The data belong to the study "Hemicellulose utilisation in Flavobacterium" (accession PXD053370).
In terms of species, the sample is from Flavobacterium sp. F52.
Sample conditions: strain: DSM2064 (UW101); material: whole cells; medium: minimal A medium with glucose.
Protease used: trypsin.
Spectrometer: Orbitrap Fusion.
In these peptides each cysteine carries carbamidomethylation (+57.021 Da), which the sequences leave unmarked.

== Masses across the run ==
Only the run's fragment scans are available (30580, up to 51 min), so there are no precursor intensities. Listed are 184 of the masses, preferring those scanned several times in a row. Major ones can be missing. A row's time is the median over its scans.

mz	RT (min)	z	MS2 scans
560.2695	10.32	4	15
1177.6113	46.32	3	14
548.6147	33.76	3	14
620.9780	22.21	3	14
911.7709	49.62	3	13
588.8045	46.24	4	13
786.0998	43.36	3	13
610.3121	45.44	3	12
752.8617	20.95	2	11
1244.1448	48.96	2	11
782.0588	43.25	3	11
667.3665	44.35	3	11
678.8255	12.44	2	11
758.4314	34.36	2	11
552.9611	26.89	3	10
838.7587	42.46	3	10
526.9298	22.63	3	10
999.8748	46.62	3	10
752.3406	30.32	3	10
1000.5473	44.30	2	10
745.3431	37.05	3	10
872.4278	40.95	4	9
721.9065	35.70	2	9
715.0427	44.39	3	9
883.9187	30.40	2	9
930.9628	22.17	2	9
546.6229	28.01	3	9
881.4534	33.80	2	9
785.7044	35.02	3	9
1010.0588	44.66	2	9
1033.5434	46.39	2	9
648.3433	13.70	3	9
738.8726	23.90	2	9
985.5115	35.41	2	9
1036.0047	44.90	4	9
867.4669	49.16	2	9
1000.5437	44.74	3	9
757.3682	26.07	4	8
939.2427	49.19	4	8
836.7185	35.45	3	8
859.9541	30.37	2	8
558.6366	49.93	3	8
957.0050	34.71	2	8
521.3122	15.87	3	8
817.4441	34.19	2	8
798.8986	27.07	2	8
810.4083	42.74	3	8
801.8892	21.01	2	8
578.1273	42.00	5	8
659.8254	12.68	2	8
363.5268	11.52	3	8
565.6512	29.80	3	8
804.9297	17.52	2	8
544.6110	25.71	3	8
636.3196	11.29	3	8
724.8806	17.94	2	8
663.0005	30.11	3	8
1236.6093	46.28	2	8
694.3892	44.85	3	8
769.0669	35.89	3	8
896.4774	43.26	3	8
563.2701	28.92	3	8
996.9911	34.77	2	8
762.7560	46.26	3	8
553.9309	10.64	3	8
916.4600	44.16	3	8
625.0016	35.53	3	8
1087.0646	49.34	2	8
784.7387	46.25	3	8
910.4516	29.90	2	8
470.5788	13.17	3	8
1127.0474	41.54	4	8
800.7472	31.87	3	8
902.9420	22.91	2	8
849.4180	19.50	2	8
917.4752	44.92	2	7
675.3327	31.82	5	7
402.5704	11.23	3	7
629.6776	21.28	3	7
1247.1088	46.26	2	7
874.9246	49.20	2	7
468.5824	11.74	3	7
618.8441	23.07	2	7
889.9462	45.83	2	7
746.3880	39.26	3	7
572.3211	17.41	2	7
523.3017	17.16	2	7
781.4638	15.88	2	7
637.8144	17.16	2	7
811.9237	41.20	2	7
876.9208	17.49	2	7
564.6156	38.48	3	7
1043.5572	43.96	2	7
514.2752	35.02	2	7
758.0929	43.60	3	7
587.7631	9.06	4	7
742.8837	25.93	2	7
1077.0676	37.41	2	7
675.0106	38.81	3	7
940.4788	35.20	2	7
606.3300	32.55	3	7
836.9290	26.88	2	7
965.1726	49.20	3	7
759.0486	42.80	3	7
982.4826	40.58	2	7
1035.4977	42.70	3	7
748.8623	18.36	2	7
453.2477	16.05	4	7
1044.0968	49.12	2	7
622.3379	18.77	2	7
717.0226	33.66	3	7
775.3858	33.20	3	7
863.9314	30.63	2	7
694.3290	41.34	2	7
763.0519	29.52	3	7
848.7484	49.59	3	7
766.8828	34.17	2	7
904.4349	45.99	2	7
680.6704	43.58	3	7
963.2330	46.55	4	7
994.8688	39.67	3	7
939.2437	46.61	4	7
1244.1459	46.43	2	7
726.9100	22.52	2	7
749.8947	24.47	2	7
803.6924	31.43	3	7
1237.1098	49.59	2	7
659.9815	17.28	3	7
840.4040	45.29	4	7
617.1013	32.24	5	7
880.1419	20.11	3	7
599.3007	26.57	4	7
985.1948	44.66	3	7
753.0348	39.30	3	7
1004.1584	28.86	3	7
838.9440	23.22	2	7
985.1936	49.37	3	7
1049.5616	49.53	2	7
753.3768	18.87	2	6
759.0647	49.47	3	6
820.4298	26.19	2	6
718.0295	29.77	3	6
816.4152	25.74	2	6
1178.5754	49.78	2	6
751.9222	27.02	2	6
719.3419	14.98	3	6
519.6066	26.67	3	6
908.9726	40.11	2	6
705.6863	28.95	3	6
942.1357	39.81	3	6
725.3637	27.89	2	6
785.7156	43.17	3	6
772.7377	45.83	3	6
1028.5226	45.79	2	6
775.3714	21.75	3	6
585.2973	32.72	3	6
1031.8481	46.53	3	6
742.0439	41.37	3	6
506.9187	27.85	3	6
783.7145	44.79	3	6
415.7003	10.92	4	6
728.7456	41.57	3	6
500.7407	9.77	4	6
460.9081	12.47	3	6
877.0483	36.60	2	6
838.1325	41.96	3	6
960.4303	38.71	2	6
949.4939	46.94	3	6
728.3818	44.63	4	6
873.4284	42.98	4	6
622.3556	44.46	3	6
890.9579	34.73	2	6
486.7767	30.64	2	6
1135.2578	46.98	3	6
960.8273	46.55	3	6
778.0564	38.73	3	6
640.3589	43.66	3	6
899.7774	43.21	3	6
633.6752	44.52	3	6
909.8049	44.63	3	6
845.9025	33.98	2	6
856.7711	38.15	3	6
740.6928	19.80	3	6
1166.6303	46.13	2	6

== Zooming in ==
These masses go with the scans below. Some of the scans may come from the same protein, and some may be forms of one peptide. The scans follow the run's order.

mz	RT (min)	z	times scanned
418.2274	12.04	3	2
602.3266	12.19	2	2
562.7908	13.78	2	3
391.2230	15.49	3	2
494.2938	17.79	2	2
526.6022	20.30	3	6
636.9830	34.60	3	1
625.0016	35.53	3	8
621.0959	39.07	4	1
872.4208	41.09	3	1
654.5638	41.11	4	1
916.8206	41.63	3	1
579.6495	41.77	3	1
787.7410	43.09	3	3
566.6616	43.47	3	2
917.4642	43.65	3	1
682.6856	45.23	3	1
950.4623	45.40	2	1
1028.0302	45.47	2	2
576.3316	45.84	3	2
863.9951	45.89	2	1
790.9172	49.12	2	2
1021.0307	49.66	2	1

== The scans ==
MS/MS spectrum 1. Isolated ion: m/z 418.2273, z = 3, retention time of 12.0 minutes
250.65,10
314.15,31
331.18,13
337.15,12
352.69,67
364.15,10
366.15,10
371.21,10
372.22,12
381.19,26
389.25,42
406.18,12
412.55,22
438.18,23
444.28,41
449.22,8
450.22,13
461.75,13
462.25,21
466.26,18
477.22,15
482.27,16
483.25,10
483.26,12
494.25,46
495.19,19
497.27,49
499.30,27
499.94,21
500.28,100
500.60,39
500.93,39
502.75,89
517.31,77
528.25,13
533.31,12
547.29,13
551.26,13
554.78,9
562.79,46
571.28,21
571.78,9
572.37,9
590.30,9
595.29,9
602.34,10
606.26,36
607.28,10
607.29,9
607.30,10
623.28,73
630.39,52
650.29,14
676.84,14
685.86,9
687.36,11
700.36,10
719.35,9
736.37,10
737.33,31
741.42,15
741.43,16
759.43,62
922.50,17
Peak identities: y3 (389.25); y4 (517.31); y5 (630.39); y6 (759.43); y7 (922.50); y7^2 (461.75); y8^2 (497.27); y9^2 (562.79); b3 (331.18); b4 (494.25); b5 (623.28); b6 (736.37); y3-NH3 (372.22); y4-H2O (499.30); y4-NH3 (500.28); y6-H2O (741.43); y6-H2O^2 (371.21); b3-NH3 (314.15); b5-NH3 (606.26); a5 (595.29); prec-NH3^3 (412.55); internal-AYE (364.15); internal-MAY (366.15); internal-MAYE (495.19)
Assignment: KMAYEIQNKK, confident
Protein: Small ribosomal subunit protein bS6 (rpsF, A0A444VSC3, Flavobacterium anhuiense)

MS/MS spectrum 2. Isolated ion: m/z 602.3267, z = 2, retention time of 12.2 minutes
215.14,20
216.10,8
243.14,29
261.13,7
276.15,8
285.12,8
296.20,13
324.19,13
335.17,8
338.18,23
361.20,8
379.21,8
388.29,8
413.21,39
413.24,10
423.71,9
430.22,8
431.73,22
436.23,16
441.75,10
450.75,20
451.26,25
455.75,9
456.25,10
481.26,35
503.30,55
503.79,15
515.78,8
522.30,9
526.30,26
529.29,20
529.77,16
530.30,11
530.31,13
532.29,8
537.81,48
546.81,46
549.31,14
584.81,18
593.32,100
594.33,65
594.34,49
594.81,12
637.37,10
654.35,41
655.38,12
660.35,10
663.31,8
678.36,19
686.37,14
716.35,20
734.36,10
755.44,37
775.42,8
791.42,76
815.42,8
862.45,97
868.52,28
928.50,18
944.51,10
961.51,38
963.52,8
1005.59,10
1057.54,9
Peak identities: y2 (276.15); y3 (413.21); y4 (526.30); y5 (654.35); y6 (791.42); y7 (862.45); y7^2 (431.73); y8 (961.51); y8^2 (481.26); y9^2 (537.81); b2 (243.14); b4 (413.24); b6 (678.36); b8 (928.50); b9 (1057.54); y9-NH3^2 (529.29); b3-H2O (324.19); b5-H2O (532.29); b6-H2O (660.35); b8-H2O^2 (455.75); b8-NH3^2 (456.25); a2 (215.14); prec-H2O^2 (593.32); internal-HQL (379.21); internal-VAHQ (436.23)
Assignment: ELVAHQLHEK, confident
Protein: a variant or close relative of Sigma-54-dependent Fis family transcriptional regulator (UN65_01200, A0AAI8CFU0, Flavobacterium columnare)

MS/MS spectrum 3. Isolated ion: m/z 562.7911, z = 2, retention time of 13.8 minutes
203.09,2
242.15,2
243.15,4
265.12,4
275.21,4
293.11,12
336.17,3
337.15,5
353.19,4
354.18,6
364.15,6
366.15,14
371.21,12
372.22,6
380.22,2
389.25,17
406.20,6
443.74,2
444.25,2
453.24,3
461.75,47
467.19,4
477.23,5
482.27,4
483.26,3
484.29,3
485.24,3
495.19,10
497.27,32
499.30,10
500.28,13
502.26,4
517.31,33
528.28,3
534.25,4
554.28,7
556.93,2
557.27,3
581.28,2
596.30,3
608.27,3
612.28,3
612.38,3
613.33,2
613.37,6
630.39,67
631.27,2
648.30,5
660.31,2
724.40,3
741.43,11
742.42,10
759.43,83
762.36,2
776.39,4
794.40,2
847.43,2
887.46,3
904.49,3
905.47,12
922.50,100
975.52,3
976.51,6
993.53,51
Against scan 1, the neutral mass is about 128.09 Da lighter. Recurring here: that scan's y3, y4, y5, y6, y7, y7^2 and y8^2. Moved by the same mass: that scan's b4 to 366.15 (b3 here), b5 to 495.19 (b4 here), b6 to 608.27 (b5 here).
Peak identities: y2 (275.21); y3 (389.25); y4 (517.31); y5 (630.39); y6 (759.43); y6^2 (380.22); y7 (922.50); y7^2 (461.75); y8 (993.53); y8^2 (497.27); b3 (366.15); b4 (495.19); b5 (608.27); y3-NH3 (372.22); y4-H2O (499.30); y4-NH3 (500.28); y5-NH3 (613.37); y6-H2O (741.43); y7-H2O (904.49); y7-NH3 (905.47); y7-NH3^2 (453.24); y8-H2O (975.52); y8-NH3 (976.51); a4 (467.19); prec-NH3^2 (554.28); internal-NK (243.15); internal-YE (293.11); internal-AYE (364.15); internal-YEI (406.20); internal-AYEI (477.23); internal-IQNK (484.29); internal-YEIQ (534.25)
Assignment: MAYEIQNKK, confident
Protein: Small ribosomal subunit protein bS6 (rpsF, A0A444VSC3, Flavobacterium anhuiense)

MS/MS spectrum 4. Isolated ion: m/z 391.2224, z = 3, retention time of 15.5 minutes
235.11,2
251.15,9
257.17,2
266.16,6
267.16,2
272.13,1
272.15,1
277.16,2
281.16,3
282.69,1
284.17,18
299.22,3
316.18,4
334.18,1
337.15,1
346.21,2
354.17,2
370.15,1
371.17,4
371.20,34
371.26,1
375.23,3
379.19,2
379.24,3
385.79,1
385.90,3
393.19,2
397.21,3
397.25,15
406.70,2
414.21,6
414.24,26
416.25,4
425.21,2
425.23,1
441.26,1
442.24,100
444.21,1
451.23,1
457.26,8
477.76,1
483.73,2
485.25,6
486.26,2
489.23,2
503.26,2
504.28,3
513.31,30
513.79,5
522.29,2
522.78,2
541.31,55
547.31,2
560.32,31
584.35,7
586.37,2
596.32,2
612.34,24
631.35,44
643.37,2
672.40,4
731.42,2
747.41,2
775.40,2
Peak identities: y2 (284.17); y3 (397.25); y4 (560.32); y5 (631.35); y5^2 (316.18); b3 (371.20); b4 (442.24); b5 (541.31); b6 (612.34); b7 (775.40); y3-H2O (379.24); b3-NH3 (354.17); b4-NH3 (425.21); a4 (414.24); a5 (513.31); a6 (584.35); a7 (747.41); internal-LH (251.15); internal-RD (272.13); internal-VAY (334.18); internal-YLH (414.21); internal-AYLH (485.25)
Assignment: VRDAVAYLHK, confident

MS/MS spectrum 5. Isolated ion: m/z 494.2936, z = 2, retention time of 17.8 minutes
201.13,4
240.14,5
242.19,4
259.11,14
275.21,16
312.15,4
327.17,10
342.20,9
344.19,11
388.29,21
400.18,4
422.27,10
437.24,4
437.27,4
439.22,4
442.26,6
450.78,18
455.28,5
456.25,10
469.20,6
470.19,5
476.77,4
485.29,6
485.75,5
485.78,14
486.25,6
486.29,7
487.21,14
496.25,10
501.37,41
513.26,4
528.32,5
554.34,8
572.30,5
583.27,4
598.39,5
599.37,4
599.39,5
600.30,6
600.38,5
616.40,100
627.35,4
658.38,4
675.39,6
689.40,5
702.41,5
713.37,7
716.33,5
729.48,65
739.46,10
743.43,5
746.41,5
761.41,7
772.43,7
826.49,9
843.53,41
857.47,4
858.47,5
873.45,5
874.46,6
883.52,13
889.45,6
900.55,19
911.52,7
Peak identities: y2 (275.21); y3 (388.29); y4 (501.37); y5 (616.40); y6 (729.48); y7 (843.53); y7^2 (422.27); y8 (900.55); y8^2 (450.78); b3 (259.11); b5 (487.21); b6 (600.30); b7 (713.37); y5-H2O (598.39); y7-NH3 (826.49); y8-NH3 (883.52); y8-NH3^2 (442.26); b5-H2O (469.20); b5-NH3 (470.19); b6-NH3 (583.27); a6 (572.30); prec-H2O^2 (485.29); prec-NH3^2 (485.78); internal-IDL (342.20); internal-GNID (400.18); internal-IDLL (455.28); internal-NIDL (456.25)
Assignment: SGNIDLLKK, confident

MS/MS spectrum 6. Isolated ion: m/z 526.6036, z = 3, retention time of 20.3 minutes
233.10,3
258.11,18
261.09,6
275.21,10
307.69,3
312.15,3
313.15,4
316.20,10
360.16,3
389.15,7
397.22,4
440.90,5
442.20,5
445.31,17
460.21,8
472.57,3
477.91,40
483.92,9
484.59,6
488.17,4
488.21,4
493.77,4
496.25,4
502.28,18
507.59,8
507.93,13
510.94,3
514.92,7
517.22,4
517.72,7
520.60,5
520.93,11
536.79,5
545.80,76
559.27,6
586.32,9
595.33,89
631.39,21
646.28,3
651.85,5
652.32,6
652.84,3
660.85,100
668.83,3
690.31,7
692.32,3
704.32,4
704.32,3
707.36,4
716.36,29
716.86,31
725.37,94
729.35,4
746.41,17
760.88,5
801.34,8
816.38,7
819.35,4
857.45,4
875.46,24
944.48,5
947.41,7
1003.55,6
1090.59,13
Peak identities: y2 (275.21); y4 (445.31); y5 (631.39); y5^2 (316.20); y6 (746.41); y7 (875.46); y8 (1003.55); y8^2 (502.28); y9 (1090.59); y9^2 (545.80); y10^2 (595.33); y11^2 (660.85); y11^3 (440.90); y12^2 (725.37); y12^3 (483.92); y13^2 (760.88); y13^3 (507.59); b3 (258.11); b4 (389.15); b5 (488.21); b9 (947.41); y5-NH3^2 (307.69); y7-H2O (857.45); y9-H2O^2 (536.79); y10-H2O^2 (586.32); y11-H2O^2 (651.85); y12-H2O^2 (716.36); y12-NH3^2 (716.86); prec-H2O^3 (520.60); prec-NH3^3 (520.93); internal-EM (261.09); internal-EMV (360.16); internal-EDWG (488.17); y13^3 isotope (507.93)
Assignment: GAEMVSKEDWGLKK, confident
Protein: Small ribosomal subunit protein bS6 (rpsF, A0A444VSC3, Flavobacterium anhuiense)

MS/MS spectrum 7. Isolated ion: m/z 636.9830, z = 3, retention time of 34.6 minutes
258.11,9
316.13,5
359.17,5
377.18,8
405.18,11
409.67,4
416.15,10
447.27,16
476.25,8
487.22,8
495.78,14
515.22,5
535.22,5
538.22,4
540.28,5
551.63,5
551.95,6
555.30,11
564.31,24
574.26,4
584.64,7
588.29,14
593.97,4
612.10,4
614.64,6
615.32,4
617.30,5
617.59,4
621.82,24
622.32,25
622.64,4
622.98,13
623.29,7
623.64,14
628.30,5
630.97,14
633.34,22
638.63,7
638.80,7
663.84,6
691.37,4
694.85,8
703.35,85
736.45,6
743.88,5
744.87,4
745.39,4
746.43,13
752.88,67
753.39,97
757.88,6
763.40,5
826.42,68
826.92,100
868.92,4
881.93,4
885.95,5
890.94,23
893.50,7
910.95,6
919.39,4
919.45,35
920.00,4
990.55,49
Peak identities: y4 (447.27); y5 (633.34); y6 (746.43); y7 (893.50); y8 (990.55); y8^2 (495.78); y9^2 (564.31); y10^2 (621.82); y11^2 (703.35); y12^2 (752.88); y13^2 (826.42); y14^2 (890.94); y15^2 (919.45); b3 (258.11); b4 (405.18); b8 (919.39); b11^2 (638.80); y9-H2O^2 (555.30); y12-H2O^2 (743.88); y14-H2O^2 (881.93); y15-NH3^2 (910.95); a4 (377.18); prec-H2O^3 (630.97); internal-YDH (416.15); internal-VYDH (515.22); y10^2 isotope (622.32); y12^2 isotope (753.39); y13^2 isotope (826.92)
Assignment: AGEFVYDHPFLWGSKR, confident
Protein: cytochrome-c oxidase (BB050_00120, A0AAC9GHN1, Flavobacterium anhuiense)

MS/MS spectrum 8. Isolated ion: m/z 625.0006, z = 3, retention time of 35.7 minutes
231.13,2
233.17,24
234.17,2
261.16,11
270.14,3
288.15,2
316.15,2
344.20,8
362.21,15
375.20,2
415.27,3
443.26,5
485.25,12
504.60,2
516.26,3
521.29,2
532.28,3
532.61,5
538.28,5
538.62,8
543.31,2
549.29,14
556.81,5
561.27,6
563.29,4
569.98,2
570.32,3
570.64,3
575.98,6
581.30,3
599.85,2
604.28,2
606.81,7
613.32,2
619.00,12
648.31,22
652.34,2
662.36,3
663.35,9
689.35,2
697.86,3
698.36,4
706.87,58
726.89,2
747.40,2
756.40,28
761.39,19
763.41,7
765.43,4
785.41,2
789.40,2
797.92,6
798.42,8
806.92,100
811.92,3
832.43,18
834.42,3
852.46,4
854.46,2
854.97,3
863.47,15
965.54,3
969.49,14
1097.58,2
Peak identities: y3 (375.20); y4 (561.27); y5 (648.31); y6 (761.39); y7 (832.43); y8 (969.49); y8^2 (485.25); y9 (1097.58); y9^2 (549.29); y10^2 (606.81); y11^2 (663.35); y12^2 (706.87); y13^2 (756.40); y13^3 (504.60); y14^2 (806.92); y14^3 (538.28); y15^2 (863.47); y15^3 (575.98); b2 (261.16); b3 (362.21); b9^2 (521.29); b10^2 (556.81); y12-H2O^2 (697.86); y12-NH3^2 (698.36); y13-H2O^2 (747.40); y14-H2O^2 (797.92); y14-NH3^2 (798.42); y15-H2O^2 (854.46); b3-H2O (344.20); b4-H2O (443.26); a2 (233.17); prec-H2O^3 (619.00); internal-TVS-H2O (270.14); internal-TVS (288.15); internal-SLD (316.15); y14^3 isotope (538.62); y15-H2O^2 isotope (854.97)
Assignment: FLTVSLDKHAISWAER, confident
Protein: Small ribosomal subunit protein bS6 (rpsF, A0A444VSC3, Flavobacterium anhuiense)

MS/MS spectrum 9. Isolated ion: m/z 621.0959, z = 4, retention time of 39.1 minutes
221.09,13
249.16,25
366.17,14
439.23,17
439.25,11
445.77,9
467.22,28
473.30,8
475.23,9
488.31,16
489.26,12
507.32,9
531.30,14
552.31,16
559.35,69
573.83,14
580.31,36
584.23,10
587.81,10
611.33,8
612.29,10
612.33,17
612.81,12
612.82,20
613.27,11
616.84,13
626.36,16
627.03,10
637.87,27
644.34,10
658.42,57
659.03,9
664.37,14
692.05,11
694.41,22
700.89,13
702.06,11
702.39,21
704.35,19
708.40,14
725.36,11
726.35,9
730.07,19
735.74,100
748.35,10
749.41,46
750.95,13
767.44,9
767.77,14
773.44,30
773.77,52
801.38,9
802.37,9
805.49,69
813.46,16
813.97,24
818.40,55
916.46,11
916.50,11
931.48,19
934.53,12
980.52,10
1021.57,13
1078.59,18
Peak identities: y4 (489.26); y6 (704.35); y7 (818.40); y8 (931.48); y10^2 (587.81); y11^2 (644.34); y12^2 (700.89); y13^2 (749.41); y14^2 (813.46); y17^3 (664.37); y18^3 (702.06); y19^3 (735.74); y20^3 (773.44); b16^3 (627.03); y7-NH3 (801.38); b6-H2O (725.36); b13-NH3^2 (767.44); a2 (249.16); prec-NH3^4 (616.84); internal-LDH (366.17); internal-PLLD (439.25); internal-TLDH (467.22); y18^3 isotope (702.39); y20^3 isotope (773.77); y14^2 isotope (813.97)
Assignment: YLTLDHIKPLLDKLNTNNEVK, confident

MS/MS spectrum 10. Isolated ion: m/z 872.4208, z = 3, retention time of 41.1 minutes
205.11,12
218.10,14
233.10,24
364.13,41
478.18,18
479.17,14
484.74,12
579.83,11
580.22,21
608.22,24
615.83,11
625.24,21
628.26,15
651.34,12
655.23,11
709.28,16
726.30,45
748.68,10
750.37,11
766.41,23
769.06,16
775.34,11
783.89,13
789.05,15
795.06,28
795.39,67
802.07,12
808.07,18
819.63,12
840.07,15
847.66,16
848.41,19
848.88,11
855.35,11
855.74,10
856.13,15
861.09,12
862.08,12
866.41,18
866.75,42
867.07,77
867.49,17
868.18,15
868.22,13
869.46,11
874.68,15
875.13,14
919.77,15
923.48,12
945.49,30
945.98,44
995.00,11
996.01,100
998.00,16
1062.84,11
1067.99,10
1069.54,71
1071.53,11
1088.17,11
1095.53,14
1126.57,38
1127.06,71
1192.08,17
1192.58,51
Peak identities: y15^2 (945.49); y16^2 (996.01); y17^2 (1069.54); y18^2 (1126.57); y19^2 (1192.08); y19^3 (795.06); b2 (233.10); b3 (364.13); b4 (478.18); b5 (625.24); b6 (726.30); b5-NH3 (608.22); b6-NH3 (709.28); b7-H2O (855.35); prec-H2O^3 (866.41); prec-NH3^3 (866.75); y19^3 isotope (795.39); y18^2 isotope (1127.06)
Assignment: TMMNFTFPDVEDEVWKEQLKK, fairly confident
Protein: 1-acyl-sn-glycerol-3-phosphate acyltransferase (SAMN02927916_0666, A0ABY0L8P9, Flavobacterium anhuiense)

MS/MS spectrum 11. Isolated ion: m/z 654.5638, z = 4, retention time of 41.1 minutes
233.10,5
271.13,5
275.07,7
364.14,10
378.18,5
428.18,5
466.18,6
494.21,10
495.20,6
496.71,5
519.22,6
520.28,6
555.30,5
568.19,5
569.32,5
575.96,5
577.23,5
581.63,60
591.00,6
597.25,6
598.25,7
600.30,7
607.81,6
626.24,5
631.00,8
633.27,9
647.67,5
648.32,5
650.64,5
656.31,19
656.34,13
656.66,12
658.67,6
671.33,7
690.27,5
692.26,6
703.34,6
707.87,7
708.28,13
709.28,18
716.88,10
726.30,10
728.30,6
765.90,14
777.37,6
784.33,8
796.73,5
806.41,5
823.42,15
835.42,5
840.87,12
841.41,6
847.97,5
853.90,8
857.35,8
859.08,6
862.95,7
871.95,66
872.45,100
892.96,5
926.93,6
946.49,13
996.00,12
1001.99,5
Same neutral mass as scan 10, in a different charge state and at about the same time. Shared peaks include that scan's b2, b3, b6 and y16^2.
Peak identities: y12^2 (765.90); y13^2 (823.42); y14^2 (871.95); y14^3 (581.63); y16^2 (996.00); b2 (233.10); b3 (364.14); b6 (726.30); y11-NH3^2 (707.87); y14-H2O^2 (862.95); b6-H2O (708.28); b6-NH3 (709.28); y14^2 isotope (872.45)
Assignment: TMMNFTFPDVEDEVWKEQLKK, fairly confident
Protein: 1-acyl-sn-glycerol-3-phosphate acyltransferase (SAMN02927916_0666, A0ABY0L8P9, Flavobacterium anhuiense)

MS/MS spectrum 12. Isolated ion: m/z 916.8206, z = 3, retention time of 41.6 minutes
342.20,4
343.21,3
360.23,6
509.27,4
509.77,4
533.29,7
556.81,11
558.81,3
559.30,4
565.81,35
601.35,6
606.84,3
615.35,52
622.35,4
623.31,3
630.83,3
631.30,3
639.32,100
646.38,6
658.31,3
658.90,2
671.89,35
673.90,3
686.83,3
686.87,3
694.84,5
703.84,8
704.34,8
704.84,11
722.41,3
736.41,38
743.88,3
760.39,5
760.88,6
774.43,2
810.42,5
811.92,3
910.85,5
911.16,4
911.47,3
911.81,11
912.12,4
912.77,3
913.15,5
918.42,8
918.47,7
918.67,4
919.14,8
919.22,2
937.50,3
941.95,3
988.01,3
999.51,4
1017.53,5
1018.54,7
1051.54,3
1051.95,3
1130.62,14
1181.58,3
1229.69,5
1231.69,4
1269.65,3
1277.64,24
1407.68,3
Peak identities: y5 (533.29); y6 (646.38); y7 (774.43); y8 (937.50); y9 (1051.54); y11 (1277.64); y11^2 (639.32); y12^2 (703.84); y13^2 (760.39); b3 (360.23); b9 (1017.53); b9^2 (509.27); b10 (1130.62); b10^2 (565.81); b11 (1229.69); b11^2 (615.35); b12^2 (671.89); b13^2 (736.41); b17^2 (988.01); y12-H2O^2 (694.84); b9-H2O (999.51); b10-H2O^2 (556.81); b11-NH3^2 (606.84); prec-NH3^3 (911.16); internal-VLE (342.20); y12^2 isotope (704.34); y12^2 2nd isotope (704.84)
Assignment: VLFIDRDGTIVLEPENYQLDSLAK, fairly confident

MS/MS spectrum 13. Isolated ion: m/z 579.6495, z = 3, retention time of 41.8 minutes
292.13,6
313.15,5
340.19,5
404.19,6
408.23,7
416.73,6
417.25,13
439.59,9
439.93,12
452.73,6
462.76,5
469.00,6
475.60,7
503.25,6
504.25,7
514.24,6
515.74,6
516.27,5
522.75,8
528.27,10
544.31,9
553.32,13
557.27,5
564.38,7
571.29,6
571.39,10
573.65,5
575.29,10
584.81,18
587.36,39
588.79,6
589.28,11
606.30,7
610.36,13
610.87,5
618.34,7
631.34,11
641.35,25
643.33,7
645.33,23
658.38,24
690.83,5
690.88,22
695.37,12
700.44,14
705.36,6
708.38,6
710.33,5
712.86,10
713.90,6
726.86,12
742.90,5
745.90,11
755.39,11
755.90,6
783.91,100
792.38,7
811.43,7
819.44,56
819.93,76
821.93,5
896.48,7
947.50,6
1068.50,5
Peak identities: y5 (708.38); y8^2 (528.27); y9^2 (584.81); y10^2 (641.35); y11^2 (690.88); y13^2 (783.91); y14^2 (819.44); prec-H2O^3 (573.65); y14^2 isotope (819.93)
Assignment: VAGEVLLAFETEFRR, tentative; alternatively VAGEVLIAFETEFRR, tentative
The I/L forms fit the peaks equally well.
Protein: Small ribosomal subunit protein bS6 (rpsF, A0A444VSC3, Flavobacterium anhuiense)

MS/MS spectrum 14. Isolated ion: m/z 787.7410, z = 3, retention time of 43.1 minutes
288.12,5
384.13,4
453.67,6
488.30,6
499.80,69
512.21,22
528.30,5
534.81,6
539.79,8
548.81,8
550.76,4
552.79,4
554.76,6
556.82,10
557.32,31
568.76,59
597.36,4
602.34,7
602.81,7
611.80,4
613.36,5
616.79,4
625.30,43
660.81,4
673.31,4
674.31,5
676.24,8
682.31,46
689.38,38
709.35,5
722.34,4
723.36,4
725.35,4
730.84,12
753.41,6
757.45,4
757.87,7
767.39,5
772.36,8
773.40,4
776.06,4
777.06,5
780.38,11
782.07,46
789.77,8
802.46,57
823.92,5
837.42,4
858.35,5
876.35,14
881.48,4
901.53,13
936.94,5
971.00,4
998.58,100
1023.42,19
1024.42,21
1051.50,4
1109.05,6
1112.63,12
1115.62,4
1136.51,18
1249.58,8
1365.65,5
Peak identities: y5 (602.34); y6 (689.38); y7 (802.46); y8 (901.53); y9 (998.58); y9^2 (499.80); y10 (1112.63); y10^2 (556.82); y11^2 (613.36); b3 (384.13); b5 (676.24); b7 (876.35); b8 (1023.42); b8^2 (512.21); b9 (1136.51); b9^2 (568.76); b10 (1249.58); b10^2 (625.30); b11^2 (682.31); b12^2 (730.84); b13^2 (780.38); b7-H2O (858.35); b10-NH3^2 (616.79); b11-H2O^2 (673.31); b12-NH3^2 (722.34); prec-NH3^3 (782.07); b8 isotope (1024.42)
Assignment: MN[Deamidated]HYETVFILNPVLSEVQVK, fairly confident
Protein: Small ribosomal subunit protein bS6 (rpsF, A0A444VSC3, Flavobacterium anhuiense)

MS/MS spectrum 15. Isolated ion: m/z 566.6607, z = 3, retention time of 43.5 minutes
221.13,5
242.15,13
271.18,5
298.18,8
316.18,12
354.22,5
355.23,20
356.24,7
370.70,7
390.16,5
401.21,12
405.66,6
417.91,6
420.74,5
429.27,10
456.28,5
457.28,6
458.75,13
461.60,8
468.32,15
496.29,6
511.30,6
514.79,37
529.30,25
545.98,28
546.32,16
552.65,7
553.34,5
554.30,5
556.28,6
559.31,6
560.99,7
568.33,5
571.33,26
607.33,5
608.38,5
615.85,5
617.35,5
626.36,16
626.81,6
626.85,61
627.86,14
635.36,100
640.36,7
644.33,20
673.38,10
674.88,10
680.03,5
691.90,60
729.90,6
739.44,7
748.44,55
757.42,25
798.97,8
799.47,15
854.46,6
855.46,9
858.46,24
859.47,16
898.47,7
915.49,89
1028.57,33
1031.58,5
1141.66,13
Peak identities: y3 (401.21); y4 (529.30); y5 (644.33); y6 (757.42); y7 (858.46); y8 (915.49); y9 (1028.57); y9^2 (514.79); y10 (1141.66); y10^2 (571.33); y11^2 (635.36); y12^2 (691.90); y12^3 (461.60); y13^2 (748.44); y14^2 (798.97); b3 (316.18); b4 (429.27); y4-H2O (511.30); y6-NH3^2 (370.70); y7-H2O^2 (420.74); y8-NH3 (898.47); y11-H2O^2 (626.36); y11-NH3^2 (626.85); y13-H2O^2 (739.44); b3-H2O (298.18); prec-NH3^3 (560.99); internal-LQ (242.15); internal-LLQ (355.23); internal-TLLQ (456.28); internal-LLQI (468.32); y14^2 isotope (799.47)
Assignment: TTLLQILGTLDKPER, confident

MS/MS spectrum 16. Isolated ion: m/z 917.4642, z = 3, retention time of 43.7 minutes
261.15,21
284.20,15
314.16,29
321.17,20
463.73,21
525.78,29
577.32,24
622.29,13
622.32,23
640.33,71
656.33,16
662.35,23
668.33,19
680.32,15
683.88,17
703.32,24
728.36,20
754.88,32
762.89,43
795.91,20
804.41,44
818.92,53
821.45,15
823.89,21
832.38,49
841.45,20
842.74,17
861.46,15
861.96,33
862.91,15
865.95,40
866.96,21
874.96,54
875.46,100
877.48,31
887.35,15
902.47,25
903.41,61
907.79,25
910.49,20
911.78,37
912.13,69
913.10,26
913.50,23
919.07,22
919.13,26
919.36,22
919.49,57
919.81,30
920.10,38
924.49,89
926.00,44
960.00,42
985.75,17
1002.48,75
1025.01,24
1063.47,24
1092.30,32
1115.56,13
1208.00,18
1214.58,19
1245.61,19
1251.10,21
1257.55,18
Peak identities: y2 (261.15); y6 (703.32); y7 (832.38); y8 (903.41); y9 (1002.48); y10 (1115.56); y11^2 (622.32); b8 (821.45); b12^2 (640.33); b16^2 (874.96); b17^2 (924.49); b18^2 (960.00); b23^2 (1245.61); b16-H2O^2 (865.95); prec-NH3^3 (911.78); internal-IVA (284.20)
Assignment: IHISVGDVLDTEIDQIVAENDNVNK, fairly confident
Protein: 1-acyl-sn-glycerol-3-phosphate acyltransferase (SAMN02927916_0666, A0ABY0L8P9, Flavobacterium anhuiense)

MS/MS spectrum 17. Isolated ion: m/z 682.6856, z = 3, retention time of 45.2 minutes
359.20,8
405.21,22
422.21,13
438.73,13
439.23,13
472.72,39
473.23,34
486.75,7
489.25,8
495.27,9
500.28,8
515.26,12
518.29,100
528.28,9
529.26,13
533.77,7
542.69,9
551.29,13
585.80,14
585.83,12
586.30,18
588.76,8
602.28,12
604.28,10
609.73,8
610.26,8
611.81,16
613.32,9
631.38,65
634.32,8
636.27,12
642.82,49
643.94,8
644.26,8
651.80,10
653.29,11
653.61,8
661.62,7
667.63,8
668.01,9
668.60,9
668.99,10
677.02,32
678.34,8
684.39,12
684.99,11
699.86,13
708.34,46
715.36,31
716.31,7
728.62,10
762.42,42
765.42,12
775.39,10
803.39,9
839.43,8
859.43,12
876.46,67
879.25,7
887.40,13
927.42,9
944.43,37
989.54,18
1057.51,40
Peak identities: y3 (405.21); y4 (518.29); y5 (631.38); y6 (762.42); y7 (876.46); y7^2 (438.73); y8 (989.54); y8^2 (495.27); b5 (473.23); b6 (602.28); b7 (715.36); b9 (944.43); b9^2 (472.72); b10 (1057.51); b10^2 (529.26); b11^2 (585.80); b12^2 (642.82); b13^2 (708.34); y4-H2O (500.28); y7-NH3 (859.43); y8-NH3^2 (486.75); b9-NH3 (927.42); prec-NH3^3 (677.02); b11^2 isotope (586.30)
Assignment: KASGEEINDLLNMLLETR, confident

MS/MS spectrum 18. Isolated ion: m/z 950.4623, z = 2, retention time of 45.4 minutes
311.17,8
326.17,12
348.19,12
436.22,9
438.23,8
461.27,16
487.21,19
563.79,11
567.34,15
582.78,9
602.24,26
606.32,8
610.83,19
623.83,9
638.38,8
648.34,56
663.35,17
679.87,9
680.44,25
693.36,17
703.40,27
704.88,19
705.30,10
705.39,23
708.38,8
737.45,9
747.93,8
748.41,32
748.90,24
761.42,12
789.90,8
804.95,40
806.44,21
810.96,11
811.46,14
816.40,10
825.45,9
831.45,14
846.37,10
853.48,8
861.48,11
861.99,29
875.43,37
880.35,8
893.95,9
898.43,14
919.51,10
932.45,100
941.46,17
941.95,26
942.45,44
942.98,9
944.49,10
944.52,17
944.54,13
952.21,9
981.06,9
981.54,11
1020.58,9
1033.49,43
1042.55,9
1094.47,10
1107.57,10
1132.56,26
Peak identities: y4 (436.22); y6 (606.32); y7 (693.36); y8 (806.44); y9 (919.51); y10 (1020.58); b4 (487.21); b5 (602.24); b7 (880.35); b9 (1094.47); prec-H2O^2 (941.46); prec-NH3^2 (941.95); prec-NH3^2 isotope (942.45)
Assignment: DKNEDFMTILSGIMGTK, confident
Protein: a variant or close relative of 1-acyl-sn-glycerol-3-phosphate acyltransferase (SAMN02927916_0666, A0ABY0L8P9, Flavobacterium anhuiense)

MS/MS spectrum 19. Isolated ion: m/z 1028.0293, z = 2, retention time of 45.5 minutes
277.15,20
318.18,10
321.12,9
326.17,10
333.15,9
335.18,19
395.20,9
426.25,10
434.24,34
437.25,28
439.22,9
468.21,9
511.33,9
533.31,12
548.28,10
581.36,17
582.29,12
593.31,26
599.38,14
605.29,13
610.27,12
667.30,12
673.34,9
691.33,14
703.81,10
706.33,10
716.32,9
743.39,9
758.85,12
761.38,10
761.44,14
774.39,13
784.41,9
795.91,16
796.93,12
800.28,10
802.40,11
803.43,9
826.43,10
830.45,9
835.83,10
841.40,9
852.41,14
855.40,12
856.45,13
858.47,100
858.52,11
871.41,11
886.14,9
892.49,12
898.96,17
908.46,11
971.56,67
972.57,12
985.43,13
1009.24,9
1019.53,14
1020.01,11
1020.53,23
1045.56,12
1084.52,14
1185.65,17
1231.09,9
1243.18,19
Peak identities: y3 (335.18); y4 (434.24); y5 (533.31); y7 (761.44); y8 (858.47); y9 (971.56); y11 (1185.65); y14^2 (795.91); b3 (318.18); b5 (593.31); b8 (985.43); b9 (1084.52); b7-H2O (852.41); prec-NH3^2 (1019.53); internal-GFQ (333.15)
Assignment: LFGFQNYDVIPDIVVMGK, confident

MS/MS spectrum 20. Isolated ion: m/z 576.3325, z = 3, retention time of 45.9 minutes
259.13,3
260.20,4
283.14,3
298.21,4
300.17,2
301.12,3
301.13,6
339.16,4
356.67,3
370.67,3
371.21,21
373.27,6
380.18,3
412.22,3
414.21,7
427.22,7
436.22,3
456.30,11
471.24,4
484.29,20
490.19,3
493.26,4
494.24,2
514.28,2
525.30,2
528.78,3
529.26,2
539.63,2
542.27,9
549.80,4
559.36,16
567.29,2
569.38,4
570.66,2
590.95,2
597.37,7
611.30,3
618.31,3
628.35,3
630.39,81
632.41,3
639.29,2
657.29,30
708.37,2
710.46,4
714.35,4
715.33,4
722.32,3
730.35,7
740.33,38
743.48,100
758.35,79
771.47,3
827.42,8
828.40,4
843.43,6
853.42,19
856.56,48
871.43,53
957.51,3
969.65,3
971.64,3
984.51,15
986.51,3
Peak identities: y2 (260.20); y4 (559.36); y5 (630.39); y6 (743.48); y7 (856.56); y8 (969.65); b2 (301.13); b3 (414.21); b4 (471.24); b5 (542.27); b6 (657.29); b7 (758.35); b8 (871.43); b8^2 (436.22); b9 (984.51); b6-H2O (639.29); b7-H2O (740.33); b7-H2O^2 (370.67); b8-H2O (853.42); b8-H2O^2 (427.22); a5 (514.28); a7 (730.35); a8 (843.43); prec-NH3^3 (570.66); internal-LLA (298.21); internal-WI (300.17); internal-LAW (371.21); internal-LLAW (484.29)
Assignment: YHLGADTLLLAWILK, confident
Protein: Oxidoreductase YdhF (ydhF, A0AAC9GI53, Flavobacterium anhuiense)

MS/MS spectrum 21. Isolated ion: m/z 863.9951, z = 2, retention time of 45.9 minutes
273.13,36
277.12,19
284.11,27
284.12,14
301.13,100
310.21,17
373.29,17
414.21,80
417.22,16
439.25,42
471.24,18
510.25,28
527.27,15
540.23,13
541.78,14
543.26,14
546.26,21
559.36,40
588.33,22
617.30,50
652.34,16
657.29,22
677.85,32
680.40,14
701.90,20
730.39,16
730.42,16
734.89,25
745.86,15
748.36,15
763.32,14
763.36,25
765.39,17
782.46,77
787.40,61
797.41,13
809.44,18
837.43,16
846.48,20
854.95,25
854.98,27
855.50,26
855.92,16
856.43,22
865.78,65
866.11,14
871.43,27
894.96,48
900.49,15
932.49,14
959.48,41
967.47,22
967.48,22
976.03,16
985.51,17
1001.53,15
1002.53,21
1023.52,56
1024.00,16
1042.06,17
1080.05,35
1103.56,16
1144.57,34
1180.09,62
Same neutral mass as scan 20, at another charge and at about the same time. The peaks in common include scan 20's b2, b3, b4, b6, b8 and y4.
Peak identities: y3 (373.29); y4 (559.36); y14^2 (782.46); b2 (301.13); b3 (414.21); b4 (471.24); b6 (657.29); b8 (871.43); b12^2 (677.85); a2 (273.13); prec-H2O^2 (854.98); prec-NH3^2 (855.50)
Assignment: YHLGADTLLLAWILK, confident
Protein: Oxidoreductase YdhF (ydhF, A0AAC9GI53, Flavobacterium anhuiense)
Likely interfering peptide: EFVLVGGTNLNTSGTVTLGIAEGGQR, charge 3, m/z 864.12; its peaks: b2 (277.12); y4 (417.22); y5 (546.26); b5 (588.33); y6 (617.30); y8 (787.40); y9 (900.49); y10 (1001.53)

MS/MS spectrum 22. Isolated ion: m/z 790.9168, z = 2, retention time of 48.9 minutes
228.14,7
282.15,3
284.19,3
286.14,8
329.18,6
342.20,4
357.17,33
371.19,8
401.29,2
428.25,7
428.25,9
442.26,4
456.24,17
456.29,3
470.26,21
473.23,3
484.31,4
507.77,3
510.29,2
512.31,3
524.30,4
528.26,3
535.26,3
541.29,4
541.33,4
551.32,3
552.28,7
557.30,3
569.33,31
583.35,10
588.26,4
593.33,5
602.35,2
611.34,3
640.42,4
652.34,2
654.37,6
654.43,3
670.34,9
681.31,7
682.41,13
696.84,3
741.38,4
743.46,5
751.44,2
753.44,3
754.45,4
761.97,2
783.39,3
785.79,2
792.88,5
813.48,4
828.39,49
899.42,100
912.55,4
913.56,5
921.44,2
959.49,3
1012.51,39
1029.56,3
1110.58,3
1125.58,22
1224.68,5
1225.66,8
Peak identities: y4 (552.28); y5 (681.31); y6 (828.39); y7 (899.42); y8 (1012.51); y9 (1125.58); y10 (1224.68); y13^2 (741.38); b3 (228.14); b4 (357.17); b5 (456.24); b6 (569.33); b7 (682.41); b8 (753.44); b10 (1029.56); b6-H2O (551.32); a4 (329.18); a5 (428.25); a6 (541.33); internal-GEV (286.14); internal-EVL (342.20)
Assignment: VAGEVLLAFETEFR, tentative; alternatively VAGEVLIAFETEFR, tentative
The I/L forms fit the peaks equally well.
Protein: Small ribosomal subunit protein bS6 (rpsF, A0A444VSC3, Flavobacterium anhuiense)

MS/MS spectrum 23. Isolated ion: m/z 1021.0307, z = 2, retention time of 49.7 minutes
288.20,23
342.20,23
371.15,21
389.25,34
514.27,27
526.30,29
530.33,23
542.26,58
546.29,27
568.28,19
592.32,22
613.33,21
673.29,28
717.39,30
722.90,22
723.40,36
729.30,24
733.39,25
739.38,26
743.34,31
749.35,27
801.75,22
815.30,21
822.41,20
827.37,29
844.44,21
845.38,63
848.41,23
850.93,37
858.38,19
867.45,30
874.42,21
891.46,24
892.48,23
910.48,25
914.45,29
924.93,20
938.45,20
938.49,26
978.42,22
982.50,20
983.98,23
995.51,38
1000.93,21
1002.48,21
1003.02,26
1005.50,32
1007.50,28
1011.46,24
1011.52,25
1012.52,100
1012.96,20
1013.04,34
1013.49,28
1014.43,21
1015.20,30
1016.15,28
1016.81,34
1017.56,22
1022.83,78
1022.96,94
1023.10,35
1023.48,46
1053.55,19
Peak identities: y2 (288.20); y4 (530.33); b3 (342.20); b5 (546.29); b9 (1007.50); y13-H2O^2 (739.38); prec-NH3^2 (1012.52)
Assignment: ILDFGLSNFTSSQTELIR, leaning; alternatively IIDFGLSNFTSSQTELIR, doubtful
The I/L forms fit the peaks equally well.
Protein: Oxidoreductase YdhF (ydhF, A0AAC9GI53, Flavobacterium anhuiense)
Likely interfering peptide: VGDAAQMTASLGASYEVLTR, charge 2, m/z 1020.50; its peaks: b6 (542.26); b7 (673.29); b9 (845.38); y8 (938.49); y9 (995.51)

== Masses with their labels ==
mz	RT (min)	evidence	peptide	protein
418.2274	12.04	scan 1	KMAYEIQNKK	rpsF
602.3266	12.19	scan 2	ELVAHQLHEK	a variant or close relative of Sigma-54-dependent Fis family transcriptional regulator (A0AAI8CFU0)
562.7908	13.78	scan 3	MAYEIQNKK	rpsF
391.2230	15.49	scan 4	VRDAVAYLHK	-
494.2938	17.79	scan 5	SGNIDLLKK	-
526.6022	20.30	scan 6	GAEMVSKEDWGLKK	rpsF
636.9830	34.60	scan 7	AGEFVYDHPFLWGSKR	cytochrome-c oxidase (A0AAC9GHN1)
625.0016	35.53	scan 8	FLTVSLDKHAISWAER	rpsF
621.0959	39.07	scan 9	YLTLDHIKPLLDKLNTNNEVK	-
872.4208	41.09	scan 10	TMMNFTFPDVEDEVWKEQLKK	1-acyl-sn-glycerol-3-phosphate acyltransferase (A0ABY0L8P9)
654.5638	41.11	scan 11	TMMNFTFPDVEDEVWKEQLKK	1-acyl-sn-glycerol-3-phosphate acyltransferase (A0ABY0L8P9)
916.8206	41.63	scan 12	VLFIDRDGTIVLEPENYQLDSLAK	-
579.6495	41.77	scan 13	VAGEVLLAFETEFRR (I or L uncertain)	rpsF
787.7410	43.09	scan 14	MN[Deamidated]HYETVFILNPVLSEVQVK	rpsF
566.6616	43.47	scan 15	TTLLQILGTLDKPER	-
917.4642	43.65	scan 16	IHISVGDVLDTEIDQIVAENDNVNK	1-acyl-sn-glycerol-3-phosphate acyltransferase (A0ABY0L8P9)
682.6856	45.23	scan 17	KASGEEINDLLNMLLETR	-
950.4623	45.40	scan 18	DKNEDFMTILSGIMGTK	a variant or close relative of 1-acyl-sn-glycerol-3-phosphate acyltransferase (A0ABY0L8P9)
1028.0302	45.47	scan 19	LFGFQNYDVIPDIVVMGK	-
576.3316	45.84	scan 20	YHLGADTLLLAWILK	ydhF
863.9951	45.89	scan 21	YHLGADTLLLAWILK	ydhF
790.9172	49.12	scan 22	VAGEVLLAFETEFR (I or L uncertain)	rpsF
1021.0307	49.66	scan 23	ILDFGLSNFTSSQTELIR (I or L uncertain)	ydhF

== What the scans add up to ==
- Scans 1, 3, 6, 8, 13, 14 and 22: 7 peptides of Small ribosomal subunit protein bS6 (rpsF, A0A444VSC3, Flavobacterium anhuiense). These scans cover residues 1-20, 34-56, 67-81 and 88-103 of its 113 residues.
- Scans 10, 11, 16 and 18: 3 peptides of 1-acyl-sn-glycerol-3-phosphate acyltransferase (SAMN02927916_0666, A0ABY0L8P9, Flavobacterium anhuiense) or of its close relatives.
- Scans 20, 21 and 23: 2 peptides of Oxidoreductase YdhF (ydhF, A0AAC9GI53, Flavobacterium anhuiense). These scans cover residues 148-165 and 231-245 of its 291 residues.